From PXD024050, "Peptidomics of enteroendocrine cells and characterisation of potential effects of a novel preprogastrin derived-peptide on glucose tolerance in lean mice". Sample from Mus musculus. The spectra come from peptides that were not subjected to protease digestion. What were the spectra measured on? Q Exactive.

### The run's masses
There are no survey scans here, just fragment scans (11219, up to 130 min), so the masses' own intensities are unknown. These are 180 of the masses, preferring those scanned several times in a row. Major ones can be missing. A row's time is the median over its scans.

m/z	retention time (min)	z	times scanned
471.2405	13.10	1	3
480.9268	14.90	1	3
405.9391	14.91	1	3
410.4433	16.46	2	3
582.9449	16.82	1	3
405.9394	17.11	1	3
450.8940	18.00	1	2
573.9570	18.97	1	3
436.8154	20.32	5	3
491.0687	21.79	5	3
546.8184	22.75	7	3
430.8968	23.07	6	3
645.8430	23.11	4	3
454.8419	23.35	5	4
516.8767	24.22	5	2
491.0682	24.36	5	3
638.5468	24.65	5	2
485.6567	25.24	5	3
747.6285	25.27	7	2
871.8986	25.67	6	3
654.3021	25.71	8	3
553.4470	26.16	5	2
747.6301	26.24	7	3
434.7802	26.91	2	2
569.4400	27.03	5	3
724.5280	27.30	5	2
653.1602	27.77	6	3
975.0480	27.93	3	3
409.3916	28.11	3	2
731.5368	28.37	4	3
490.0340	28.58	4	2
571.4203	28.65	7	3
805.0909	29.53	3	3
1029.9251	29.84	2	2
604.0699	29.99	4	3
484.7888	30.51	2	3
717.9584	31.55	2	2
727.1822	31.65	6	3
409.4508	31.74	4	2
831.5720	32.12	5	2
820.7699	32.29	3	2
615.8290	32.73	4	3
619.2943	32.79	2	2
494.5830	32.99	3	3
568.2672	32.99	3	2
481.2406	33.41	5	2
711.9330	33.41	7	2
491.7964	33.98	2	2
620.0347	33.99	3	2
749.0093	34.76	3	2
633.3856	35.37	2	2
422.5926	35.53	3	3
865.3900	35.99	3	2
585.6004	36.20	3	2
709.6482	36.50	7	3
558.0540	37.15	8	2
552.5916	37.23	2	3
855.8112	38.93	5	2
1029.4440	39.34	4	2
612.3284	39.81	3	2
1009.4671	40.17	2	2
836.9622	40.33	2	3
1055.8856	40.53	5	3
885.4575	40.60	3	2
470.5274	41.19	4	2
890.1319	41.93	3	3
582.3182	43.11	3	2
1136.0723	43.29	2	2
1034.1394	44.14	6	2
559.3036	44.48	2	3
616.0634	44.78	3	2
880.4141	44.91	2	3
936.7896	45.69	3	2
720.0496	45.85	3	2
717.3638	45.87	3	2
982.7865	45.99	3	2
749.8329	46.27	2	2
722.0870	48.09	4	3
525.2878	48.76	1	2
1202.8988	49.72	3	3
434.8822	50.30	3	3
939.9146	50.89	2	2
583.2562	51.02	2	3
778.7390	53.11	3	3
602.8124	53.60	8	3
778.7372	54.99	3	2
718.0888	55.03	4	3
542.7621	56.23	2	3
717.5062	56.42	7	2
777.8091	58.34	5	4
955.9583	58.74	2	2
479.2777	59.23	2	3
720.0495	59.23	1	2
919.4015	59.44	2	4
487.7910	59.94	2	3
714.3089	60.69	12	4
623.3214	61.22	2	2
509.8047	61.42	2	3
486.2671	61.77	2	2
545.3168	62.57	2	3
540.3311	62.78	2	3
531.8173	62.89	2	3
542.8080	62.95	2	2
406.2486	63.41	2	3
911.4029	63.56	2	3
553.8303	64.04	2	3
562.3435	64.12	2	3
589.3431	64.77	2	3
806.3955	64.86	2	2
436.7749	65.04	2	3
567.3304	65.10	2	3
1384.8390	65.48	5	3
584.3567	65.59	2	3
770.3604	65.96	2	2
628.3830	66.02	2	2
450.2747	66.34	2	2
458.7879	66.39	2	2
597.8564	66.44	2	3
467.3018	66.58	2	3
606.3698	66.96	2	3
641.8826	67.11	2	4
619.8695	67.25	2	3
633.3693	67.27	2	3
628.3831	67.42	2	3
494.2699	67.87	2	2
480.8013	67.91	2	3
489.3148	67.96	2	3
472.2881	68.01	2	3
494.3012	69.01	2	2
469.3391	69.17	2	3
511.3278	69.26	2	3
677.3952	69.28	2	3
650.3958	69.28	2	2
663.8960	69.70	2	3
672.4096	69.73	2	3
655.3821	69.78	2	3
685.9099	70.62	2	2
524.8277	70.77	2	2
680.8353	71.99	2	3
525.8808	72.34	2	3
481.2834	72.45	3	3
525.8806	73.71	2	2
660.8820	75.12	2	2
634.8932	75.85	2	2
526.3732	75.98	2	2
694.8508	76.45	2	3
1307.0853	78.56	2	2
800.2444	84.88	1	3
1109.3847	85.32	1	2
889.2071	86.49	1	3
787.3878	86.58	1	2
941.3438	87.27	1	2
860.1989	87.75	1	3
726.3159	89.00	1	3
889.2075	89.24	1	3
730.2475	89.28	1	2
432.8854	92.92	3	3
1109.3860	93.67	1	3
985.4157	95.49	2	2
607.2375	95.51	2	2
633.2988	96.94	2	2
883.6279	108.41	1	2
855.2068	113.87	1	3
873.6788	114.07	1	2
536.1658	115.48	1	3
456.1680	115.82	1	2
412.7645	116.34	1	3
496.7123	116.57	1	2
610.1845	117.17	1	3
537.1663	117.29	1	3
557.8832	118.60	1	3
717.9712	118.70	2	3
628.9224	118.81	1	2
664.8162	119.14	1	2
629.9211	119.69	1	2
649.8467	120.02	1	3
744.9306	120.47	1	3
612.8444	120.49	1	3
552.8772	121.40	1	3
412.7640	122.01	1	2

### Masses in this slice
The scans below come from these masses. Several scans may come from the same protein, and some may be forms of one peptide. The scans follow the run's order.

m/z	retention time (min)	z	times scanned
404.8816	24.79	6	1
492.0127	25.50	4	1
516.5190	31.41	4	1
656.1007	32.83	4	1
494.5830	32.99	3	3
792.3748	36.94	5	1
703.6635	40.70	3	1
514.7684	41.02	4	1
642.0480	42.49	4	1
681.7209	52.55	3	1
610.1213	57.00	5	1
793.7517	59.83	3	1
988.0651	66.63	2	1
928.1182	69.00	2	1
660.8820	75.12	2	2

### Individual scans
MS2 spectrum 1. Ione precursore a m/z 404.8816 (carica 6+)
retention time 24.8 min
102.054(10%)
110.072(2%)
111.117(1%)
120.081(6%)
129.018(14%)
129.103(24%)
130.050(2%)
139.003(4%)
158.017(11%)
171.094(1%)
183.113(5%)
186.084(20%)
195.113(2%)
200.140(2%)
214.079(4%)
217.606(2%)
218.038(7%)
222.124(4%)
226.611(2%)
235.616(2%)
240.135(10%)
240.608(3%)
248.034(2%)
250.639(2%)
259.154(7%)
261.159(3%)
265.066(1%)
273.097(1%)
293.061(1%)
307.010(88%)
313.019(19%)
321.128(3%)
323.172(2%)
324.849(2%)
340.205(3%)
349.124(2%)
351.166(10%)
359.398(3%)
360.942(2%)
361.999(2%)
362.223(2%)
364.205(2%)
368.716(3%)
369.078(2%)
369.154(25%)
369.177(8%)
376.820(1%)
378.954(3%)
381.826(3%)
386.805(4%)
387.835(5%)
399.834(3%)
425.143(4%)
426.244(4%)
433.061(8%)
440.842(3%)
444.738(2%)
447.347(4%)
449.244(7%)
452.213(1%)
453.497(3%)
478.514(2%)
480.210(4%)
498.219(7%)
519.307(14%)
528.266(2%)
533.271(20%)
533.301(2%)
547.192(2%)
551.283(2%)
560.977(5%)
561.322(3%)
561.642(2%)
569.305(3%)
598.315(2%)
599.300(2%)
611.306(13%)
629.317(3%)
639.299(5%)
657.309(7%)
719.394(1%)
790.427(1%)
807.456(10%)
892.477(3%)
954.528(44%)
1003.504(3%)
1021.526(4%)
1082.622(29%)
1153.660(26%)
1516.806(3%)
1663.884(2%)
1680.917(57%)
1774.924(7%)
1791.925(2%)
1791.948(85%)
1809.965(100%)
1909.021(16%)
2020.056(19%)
Top candidate: EKEEVEFRSHAKFAGPRPRGP
Confidence in the match: 99%
Protein: Gastric inhibitory polypeptide (Gip, P48756)
Ions assigned:
102.054,a1
110.072,Imm-H
120.081,Imm-F
200.140,internal-AK
240.135,b2-H2O
340.205,y6++
368.716,y7++
369.177,b3-H2O
426.244,y4
498.219,b4-H2O
528.266,internal-FRSH
533.301,y10-NH3++
560.977,y15+++
719.394,y7-NH3
790.427,y8-NH3
807.456,y8
954.528,y9
1082.622,y10
1153.660,y11
1516.806,y14-NH3
1663.884,y15-NH3
1680.917,y15
1791.948,y16-H2O
1809.965,y16
1909.021,y17
2020.056,y18-H2O

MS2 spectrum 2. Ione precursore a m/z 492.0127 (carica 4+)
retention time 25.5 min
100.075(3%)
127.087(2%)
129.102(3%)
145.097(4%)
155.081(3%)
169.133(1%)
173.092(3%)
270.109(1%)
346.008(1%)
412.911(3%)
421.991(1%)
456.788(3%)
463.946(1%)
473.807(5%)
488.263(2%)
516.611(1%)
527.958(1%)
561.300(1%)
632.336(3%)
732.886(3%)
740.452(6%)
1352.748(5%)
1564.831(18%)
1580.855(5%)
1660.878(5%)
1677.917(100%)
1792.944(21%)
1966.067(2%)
Top candidate: ATDPVEQRAQEAPRRQL
Confidence in the match: 90%
Protein: Cholecystokinin (Cck, P09240)
Ions assigned:
145.097,a2
155.081,b2-H2O
173.092,b2
270.109,b3-H2O
732.886,y12-NH3++
740.452,y6
1352.748,y11
1580.855,y13
1660.878,y14-NH3
1677.917,y14
1792.944,y15

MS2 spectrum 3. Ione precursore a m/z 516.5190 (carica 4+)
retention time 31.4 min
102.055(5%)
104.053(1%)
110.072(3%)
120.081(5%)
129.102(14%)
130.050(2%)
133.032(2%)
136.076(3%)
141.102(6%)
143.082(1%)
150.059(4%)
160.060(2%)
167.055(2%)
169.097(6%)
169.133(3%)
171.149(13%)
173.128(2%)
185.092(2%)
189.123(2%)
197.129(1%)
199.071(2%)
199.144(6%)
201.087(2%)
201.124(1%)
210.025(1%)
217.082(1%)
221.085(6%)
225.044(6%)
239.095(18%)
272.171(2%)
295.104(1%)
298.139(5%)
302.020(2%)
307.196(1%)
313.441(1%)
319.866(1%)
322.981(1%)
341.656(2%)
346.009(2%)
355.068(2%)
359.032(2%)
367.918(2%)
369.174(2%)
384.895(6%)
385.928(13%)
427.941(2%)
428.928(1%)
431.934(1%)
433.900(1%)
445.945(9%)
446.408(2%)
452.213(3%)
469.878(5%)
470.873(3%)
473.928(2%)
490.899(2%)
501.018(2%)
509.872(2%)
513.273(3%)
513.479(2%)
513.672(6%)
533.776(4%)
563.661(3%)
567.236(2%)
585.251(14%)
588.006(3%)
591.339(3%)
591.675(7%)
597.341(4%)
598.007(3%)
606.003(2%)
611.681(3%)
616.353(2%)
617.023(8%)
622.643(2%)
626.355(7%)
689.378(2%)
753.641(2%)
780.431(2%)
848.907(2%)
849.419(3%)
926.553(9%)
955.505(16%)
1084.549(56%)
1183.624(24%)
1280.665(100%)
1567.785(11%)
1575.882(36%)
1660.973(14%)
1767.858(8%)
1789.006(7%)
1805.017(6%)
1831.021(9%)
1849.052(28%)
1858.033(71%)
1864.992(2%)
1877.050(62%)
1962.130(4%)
Top candidate: VVPAEATDPVEQRAQEAPR
Confidence in the match: 98%
Protein: Cholecystokinin (Cck, P09240)
Ions assigned:
102.055,Imm-E
171.149,a2
199.144,b2
272.171,y2
298.139,internal-PAE
369.174,internal-PAEA
533.776,y9-H2O++
585.251,internal-PAEATD
848.907,y15++
955.505,y8
1084.549,y9
1183.624,y10
1280.665,y11
1567.785,y14
1767.858,y16

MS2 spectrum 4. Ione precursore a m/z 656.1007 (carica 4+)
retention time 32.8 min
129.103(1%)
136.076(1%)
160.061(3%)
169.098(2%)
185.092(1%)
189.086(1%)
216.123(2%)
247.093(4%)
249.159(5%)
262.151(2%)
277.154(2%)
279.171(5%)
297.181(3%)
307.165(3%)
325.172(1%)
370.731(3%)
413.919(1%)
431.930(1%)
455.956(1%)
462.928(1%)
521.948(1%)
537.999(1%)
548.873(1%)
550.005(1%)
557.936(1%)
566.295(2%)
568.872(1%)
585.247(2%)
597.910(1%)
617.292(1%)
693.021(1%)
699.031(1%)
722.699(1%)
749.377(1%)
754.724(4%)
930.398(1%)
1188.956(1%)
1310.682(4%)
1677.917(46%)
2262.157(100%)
Top candidate: none found

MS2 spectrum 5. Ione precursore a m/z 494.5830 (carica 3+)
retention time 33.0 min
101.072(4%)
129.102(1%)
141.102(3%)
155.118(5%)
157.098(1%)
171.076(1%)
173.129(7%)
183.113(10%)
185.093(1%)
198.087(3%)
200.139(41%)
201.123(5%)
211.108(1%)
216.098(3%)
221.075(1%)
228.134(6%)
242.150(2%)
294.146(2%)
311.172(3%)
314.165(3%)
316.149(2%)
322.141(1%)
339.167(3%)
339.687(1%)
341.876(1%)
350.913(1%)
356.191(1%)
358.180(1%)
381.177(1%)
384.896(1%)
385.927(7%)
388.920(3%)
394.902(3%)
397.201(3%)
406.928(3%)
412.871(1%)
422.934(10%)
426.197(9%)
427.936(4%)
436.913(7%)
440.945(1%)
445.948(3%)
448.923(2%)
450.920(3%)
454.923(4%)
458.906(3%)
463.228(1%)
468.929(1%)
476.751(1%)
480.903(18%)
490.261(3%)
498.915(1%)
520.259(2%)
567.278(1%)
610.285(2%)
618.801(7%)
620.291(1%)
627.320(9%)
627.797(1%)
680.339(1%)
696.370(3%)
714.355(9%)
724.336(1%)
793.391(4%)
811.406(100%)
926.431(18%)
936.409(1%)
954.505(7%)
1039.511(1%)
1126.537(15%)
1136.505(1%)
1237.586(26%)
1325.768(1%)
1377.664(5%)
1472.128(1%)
Top candidate: NLQSLDPSHRISD
Confidence in the match: 99%
Protein: Cholecystokinin (Cck, P09240)
Ions assigned:
101.072,Imm-Q
157.098,internal-PS-CO
173.129,internal-SL-CO
183.113,internal-SL-H2O
185.093,internal-PS
198.087,internal-QS-H2O
200.139,a2
201.123,internal-SL
211.108,b2-NH3
216.098,internal-QS
221.075,y2
228.134,b2
242.150,internal-LQ
314.165,y5++
316.149,y3-H2O
339.167,b3-NH3
356.191,b3
397.201,y7-H2O++
426.197,b4-NH3
490.261,y4
520.259,y9++
610.285,y5-NH3
618.801,y11-H2O++
627.320,y5
627.797,y11++
714.355,y6
793.391,y7-H2O
811.406,y7
926.431,y8
1039.511,y9
1126.537,y10
1237.586,y11-NH3

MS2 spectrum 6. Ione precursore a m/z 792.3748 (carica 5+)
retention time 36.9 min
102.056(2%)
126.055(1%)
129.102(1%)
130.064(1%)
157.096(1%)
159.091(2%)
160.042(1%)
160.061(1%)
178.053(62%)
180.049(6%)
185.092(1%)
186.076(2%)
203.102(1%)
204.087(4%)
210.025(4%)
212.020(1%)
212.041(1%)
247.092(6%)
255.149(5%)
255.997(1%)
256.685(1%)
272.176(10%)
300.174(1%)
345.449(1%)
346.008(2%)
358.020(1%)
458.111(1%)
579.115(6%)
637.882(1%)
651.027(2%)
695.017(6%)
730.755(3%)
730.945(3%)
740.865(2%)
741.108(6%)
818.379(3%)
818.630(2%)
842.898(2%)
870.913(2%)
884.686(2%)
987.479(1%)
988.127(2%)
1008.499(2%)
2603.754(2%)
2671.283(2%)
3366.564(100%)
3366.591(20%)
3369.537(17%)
Top candidate: none found

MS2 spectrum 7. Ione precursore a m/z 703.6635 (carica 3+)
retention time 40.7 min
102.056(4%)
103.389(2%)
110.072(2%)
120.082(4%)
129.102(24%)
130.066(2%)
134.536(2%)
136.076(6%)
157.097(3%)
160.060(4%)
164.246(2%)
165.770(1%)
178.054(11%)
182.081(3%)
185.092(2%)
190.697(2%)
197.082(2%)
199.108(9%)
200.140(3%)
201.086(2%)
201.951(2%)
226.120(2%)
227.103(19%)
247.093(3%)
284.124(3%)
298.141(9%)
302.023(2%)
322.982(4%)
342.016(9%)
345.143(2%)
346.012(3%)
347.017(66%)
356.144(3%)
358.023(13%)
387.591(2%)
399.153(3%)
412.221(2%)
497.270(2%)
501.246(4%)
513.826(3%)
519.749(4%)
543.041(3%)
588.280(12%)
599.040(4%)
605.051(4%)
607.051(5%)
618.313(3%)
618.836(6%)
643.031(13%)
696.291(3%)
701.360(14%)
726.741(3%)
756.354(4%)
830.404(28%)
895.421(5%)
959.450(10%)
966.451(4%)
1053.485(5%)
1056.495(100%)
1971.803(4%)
Top candidate: AKPEAPGEDASPEELSRYY
Confidence in the match: 99%
Protein: Peptide YY (Pyy, Q9EPS2)
Ions assigned:
102.056,Imm-E
136.076,Imm-Y
157.097,internal-SP-CO
182.081,y1
185.092,internal-SP
199.108,internal-PE-CO
200.140,b2
201.086,internal-EA
226.120,internal-APG
227.103,internal-PE
284.124,internal-PGE
298.141,internal-PEA
345.143,y2
356.144,internal-PEE
399.153,internal-PGED
497.270,b5
501.246,y3
519.749,y8-H2O++
588.280,y4
696.291,b14-NH3++
701.360,y5
830.404,y6
895.421,b9
959.450,y7
966.451,b10
1053.485,b11
1056.495,y8

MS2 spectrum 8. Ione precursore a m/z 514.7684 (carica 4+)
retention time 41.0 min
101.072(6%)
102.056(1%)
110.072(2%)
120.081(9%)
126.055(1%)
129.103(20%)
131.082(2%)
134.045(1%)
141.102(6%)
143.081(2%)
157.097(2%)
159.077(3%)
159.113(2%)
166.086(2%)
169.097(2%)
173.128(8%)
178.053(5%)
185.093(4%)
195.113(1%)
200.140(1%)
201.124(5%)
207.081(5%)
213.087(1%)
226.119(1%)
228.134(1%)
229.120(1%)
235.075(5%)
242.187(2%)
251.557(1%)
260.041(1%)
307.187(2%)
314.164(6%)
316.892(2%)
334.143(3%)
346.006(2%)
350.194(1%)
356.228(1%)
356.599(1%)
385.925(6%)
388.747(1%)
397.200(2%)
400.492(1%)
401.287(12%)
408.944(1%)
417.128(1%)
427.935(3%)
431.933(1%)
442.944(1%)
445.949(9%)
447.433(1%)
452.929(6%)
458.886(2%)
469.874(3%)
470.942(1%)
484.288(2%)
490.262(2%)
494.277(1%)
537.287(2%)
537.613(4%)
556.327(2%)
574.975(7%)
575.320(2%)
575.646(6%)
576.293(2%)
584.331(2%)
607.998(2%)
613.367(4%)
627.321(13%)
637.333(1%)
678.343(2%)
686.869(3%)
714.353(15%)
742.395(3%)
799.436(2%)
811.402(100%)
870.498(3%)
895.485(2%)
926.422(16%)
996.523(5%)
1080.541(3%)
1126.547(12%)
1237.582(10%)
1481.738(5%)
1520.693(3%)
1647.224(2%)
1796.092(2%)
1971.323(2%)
Relative to scan 5, the neutral mass is about 574.32 Da heavier. Recurring here: that scan's y4, y5, y5++, y6, y7 and y10.
Top candidate: M[Oxidation]SVLKNLQSLDPSHRISD
Confidence in the match: 99%
Protein: Cholecystokinin (Cck, P09240)
Ions assigned:
101.072,Imm-Q
110.072,Imm-H
134.045,y1
157.097,internal-PS-CO
173.128,internal-SL-CO
185.093,internal-PS
200.140,internal-NL-CO
201.124,internal-SL
207.081,a2
213.087,internal-DP
228.134,internal-NL
229.120,internal-LD
235.075,b2
242.187,internal-LK
314.164,y5++
334.143,b3
356.228,internal-LKN
397.200,y7-H2O++
484.288,internal-KNLQ
490.262,y4
574.975,b15+++
575.320,b5
607.998,y16+++
627.321,y5
714.353,y6
811.402,y7
1126.547,y10
1237.582,y11-NH3
1481.738,y13

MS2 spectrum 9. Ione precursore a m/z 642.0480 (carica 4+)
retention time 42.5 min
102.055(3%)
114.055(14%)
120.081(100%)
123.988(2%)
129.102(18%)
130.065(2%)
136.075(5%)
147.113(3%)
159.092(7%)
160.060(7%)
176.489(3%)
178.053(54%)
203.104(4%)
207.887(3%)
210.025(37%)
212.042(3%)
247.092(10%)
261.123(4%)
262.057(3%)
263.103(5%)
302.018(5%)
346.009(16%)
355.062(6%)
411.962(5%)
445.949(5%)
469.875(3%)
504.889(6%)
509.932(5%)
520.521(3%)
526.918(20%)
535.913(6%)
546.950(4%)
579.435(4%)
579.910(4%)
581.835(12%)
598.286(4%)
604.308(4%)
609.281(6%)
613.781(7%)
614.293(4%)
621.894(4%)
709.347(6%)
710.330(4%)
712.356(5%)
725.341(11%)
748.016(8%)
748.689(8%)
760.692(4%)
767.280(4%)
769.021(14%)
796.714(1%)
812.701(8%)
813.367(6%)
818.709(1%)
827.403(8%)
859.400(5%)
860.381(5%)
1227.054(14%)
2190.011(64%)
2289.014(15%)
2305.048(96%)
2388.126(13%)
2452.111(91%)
Top candidate: [Acetyl]-AFDGTWKVDRNENYEKFM[Oxidation]EK
Confidence in the match: 90%
Protein: Fatty acid-binding protein, intestinal (Fabp2, P55050)
Ions assigned:
102.055,Imm-E
114.055,b1
120.081,Imm-F
129.102,y1-H2O
136.075,Imm-Y
147.113,y1
159.092,Imm-W
261.123,b2
263.103,internal-FD
613.781,y19++++
769.021,y18+++
827.403,y6
859.400,y13++
2190.011,y17
2305.048,y18
2388.126,y19-CH4SO
2452.111,y19

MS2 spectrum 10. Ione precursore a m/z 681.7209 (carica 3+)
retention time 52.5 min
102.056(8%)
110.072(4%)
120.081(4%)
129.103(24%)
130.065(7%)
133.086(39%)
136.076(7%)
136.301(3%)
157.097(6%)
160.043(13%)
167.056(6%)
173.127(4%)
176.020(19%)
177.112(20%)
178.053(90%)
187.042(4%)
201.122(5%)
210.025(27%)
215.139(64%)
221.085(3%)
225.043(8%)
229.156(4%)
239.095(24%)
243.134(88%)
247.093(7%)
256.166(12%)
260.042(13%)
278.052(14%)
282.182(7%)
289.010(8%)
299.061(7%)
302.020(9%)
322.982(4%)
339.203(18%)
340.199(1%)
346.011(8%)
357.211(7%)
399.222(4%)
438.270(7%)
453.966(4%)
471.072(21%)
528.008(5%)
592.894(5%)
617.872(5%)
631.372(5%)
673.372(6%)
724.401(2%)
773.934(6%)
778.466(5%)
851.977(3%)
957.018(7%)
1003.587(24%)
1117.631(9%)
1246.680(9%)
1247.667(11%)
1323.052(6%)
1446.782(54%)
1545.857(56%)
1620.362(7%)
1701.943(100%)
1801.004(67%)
Top candidate: IEVGVVTVENPKFRILTE
Confidence in the match: 99%
Protein: Proteasome subunit alpha type-6 (Psma6, Q9QUM9)
Ions assigned:
102.056,Imm-E
120.081,Imm-F
129.103,internal-VG-CO
157.097,internal-VG
173.127,internal-VT-CO
201.122,internal-VT
215.139,a2
243.134,b2
256.166,internal-VGV
340.199,internal-NPK
357.211,internal-GVVT
399.222,b4
631.372,y5
673.372,y11++
957.018,y17-NH3++
1003.587,y8
1117.631,y9
1246.680,y10
1446.782,y12
1545.857,y13
1701.943,y15
1801.004,y16

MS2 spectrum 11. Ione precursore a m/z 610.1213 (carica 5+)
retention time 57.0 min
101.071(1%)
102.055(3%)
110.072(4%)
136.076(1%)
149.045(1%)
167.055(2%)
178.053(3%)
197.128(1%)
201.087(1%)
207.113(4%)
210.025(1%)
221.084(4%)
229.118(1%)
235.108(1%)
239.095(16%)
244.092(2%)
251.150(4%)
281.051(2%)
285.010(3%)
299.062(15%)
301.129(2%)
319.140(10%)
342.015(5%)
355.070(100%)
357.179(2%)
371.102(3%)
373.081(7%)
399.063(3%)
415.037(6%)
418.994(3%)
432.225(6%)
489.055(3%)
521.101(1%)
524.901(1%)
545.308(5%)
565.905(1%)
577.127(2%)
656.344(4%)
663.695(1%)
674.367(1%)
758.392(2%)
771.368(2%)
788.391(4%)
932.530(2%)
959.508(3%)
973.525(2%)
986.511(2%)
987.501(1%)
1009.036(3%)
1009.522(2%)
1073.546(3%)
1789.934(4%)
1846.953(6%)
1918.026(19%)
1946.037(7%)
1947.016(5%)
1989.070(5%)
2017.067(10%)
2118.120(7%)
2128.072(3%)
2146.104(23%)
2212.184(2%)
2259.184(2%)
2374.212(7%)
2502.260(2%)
Top candidate: RHKFGC[Carbamidomethyl]ISRKC[Carbamidomethyl]PAIREMVFQLQRE
Confidence in the match: 60%
Next best: none of these 40%
Protein: Stanniocalcin-2 (Stc2, O88452), if the peptide is right
Ions assigned:
101.071,Imm-Q
102.055,Imm-E
110.072,Imm-H
432.225,y3
545.308,y4
656.344,y5-NH3
986.511,b8
2128.072,b17
2374.212,b19
2502.260,b20

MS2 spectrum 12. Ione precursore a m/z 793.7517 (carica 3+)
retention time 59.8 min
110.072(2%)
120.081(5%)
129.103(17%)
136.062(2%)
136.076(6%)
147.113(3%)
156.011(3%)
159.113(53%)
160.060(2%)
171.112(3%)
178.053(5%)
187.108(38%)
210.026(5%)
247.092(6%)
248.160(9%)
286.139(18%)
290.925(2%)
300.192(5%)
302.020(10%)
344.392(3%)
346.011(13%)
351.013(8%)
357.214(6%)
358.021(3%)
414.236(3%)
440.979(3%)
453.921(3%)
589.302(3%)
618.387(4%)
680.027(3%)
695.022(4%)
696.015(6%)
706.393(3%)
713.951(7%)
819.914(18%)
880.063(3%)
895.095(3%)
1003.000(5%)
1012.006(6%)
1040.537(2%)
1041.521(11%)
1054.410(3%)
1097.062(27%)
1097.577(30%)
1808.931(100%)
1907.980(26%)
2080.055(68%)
Top candidate: SVLGDVGITEVFSDRADLSGITK
Confidence in the match: 90%
Protein: Alpha-1-antiproteinase (SERPINA1, P34955, Bos taurus), a common contaminant
Ions assigned:
120.081,Imm-F
129.103,y1-H2O
147.113,y1
159.113,a2
171.112,internal-LG
187.108,b2
248.160,y2
286.139,internal-LGD
300.192,b3
357.214,b4
618.387,y6
819.914,y15++
1003.000,y19-H2O++
1012.006,y19++
1040.537,y20++
1097.062,y21++
1808.931,y17
1907.980,y18
2080.055,y20

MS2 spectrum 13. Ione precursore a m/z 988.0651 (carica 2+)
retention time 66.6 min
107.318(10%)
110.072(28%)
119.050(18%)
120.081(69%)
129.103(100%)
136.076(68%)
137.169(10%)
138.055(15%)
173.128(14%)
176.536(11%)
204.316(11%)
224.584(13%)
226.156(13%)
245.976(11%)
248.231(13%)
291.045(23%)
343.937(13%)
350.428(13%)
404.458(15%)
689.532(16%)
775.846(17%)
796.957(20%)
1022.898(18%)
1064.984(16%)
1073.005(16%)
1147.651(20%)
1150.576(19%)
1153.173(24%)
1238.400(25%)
Top candidate: no confident match

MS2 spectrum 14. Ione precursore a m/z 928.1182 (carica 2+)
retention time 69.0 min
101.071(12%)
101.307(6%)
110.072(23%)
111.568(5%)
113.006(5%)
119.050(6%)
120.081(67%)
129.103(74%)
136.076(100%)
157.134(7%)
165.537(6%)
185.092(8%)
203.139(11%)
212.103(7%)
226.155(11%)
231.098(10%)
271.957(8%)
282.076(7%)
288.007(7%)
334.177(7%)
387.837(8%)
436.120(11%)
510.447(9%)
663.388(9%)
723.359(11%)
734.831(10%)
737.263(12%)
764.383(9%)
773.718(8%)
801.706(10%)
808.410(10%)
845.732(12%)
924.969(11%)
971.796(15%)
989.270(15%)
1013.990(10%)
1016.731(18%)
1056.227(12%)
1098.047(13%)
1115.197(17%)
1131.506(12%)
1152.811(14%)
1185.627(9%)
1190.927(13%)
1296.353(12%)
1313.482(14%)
Top candidate: unknown

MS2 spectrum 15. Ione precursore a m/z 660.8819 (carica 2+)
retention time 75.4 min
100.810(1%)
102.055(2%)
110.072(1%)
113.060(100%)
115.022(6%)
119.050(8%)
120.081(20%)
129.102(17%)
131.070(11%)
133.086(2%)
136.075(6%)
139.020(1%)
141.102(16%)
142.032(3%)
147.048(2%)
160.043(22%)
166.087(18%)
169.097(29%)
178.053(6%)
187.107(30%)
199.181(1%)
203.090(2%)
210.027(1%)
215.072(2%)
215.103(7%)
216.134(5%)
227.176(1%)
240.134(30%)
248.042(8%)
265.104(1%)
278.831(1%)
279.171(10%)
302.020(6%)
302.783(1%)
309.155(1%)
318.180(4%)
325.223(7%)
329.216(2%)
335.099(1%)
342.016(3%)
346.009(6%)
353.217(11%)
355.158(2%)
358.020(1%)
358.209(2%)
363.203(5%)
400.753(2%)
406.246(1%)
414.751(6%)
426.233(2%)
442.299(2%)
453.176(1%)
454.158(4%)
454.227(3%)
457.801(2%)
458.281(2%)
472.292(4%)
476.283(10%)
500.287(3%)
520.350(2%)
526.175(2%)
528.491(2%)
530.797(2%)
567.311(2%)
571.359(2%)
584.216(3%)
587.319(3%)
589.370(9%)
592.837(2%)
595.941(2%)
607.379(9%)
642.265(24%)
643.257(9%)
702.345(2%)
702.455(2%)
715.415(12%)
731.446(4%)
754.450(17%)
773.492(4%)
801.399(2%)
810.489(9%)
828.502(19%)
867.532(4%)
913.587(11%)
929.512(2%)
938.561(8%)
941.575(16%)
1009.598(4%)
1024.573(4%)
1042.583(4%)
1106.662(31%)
Top candidate: DVPAALFSKLLF
Confidence in the match: 99%
Protein: Peptide YY (Pyy, Q9EPS2)
Ions assigned:
120.081,Imm-F
166.087,y1
187.107,a2
215.103,b2
240.134,internal-PAA
279.171,y2
329.216,internal-SKL
353.217,internal-PAAL
363.203,internal-FSK
426.233,a5
442.299,internal-SKLL
454.227,b5
476.283,internal-LFSK
500.287,internal-PAALF
520.350,y4
567.311,b6
587.319,internal-PAALFS
589.370,y5-H2O
607.379,y5
754.450,y6
801.399,b8
867.532,y7
929.512,b9
938.561,y8
1009.598,y9
1024.573,b10-H2O
1042.583,b10
1106.662,y10

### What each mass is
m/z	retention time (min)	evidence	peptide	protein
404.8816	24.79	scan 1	EKEEVEFRSHAKFAGPRPRGP	Gip
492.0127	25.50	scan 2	ATDPVEQRAQEAPRRQL	Cck
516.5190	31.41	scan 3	VVPAEATDPVEQRAQEAPR	Cck
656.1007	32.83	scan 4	no label	-
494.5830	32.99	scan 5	NLQSLDPSHRISD	Cck
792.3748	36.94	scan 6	no label	-
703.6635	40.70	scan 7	AKPEAPGEDASPEELSRYY	Pyy
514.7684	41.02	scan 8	M[Oxidation]SVLKNLQSLDPSHRISD	Cck
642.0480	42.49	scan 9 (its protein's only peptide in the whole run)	[Acetyl]-AFDGTWKVDRNENYEKFM[Oxidation]EK	Fabp2 (rests on one peptide)
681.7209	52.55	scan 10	IEVGVVTVENPKFRILTE	Psma6
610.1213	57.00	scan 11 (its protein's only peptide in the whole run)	RHKFGC[Carbamidomethyl]ISRKC[Carbamidomethyl]PAIREMVFQLQRE (uncertain)	Stc2, if the peptide is right (rests on one peptide)
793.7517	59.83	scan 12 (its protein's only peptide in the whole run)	SVLGDVGITEVFSDRADLSGITK	SERPINA1 of Bos taurus, a contaminant (rests on one peptide)
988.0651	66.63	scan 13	no label	-
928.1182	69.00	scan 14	no label	-
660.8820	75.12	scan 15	DVPAALFSKLLF	Pyy

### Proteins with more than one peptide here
- Scans 2, 3, 5 and 8: 4 peptides of Cholecystokinin (Cck, P09240). These scans cover residues 23-44 and 77-94 of its 115 residues.
- Scans 7 and 15: 2 peptides of Peptide YY (Pyy, Q9EPS2). These scans cover residues 31-49 and 68-79 of its 98 residues.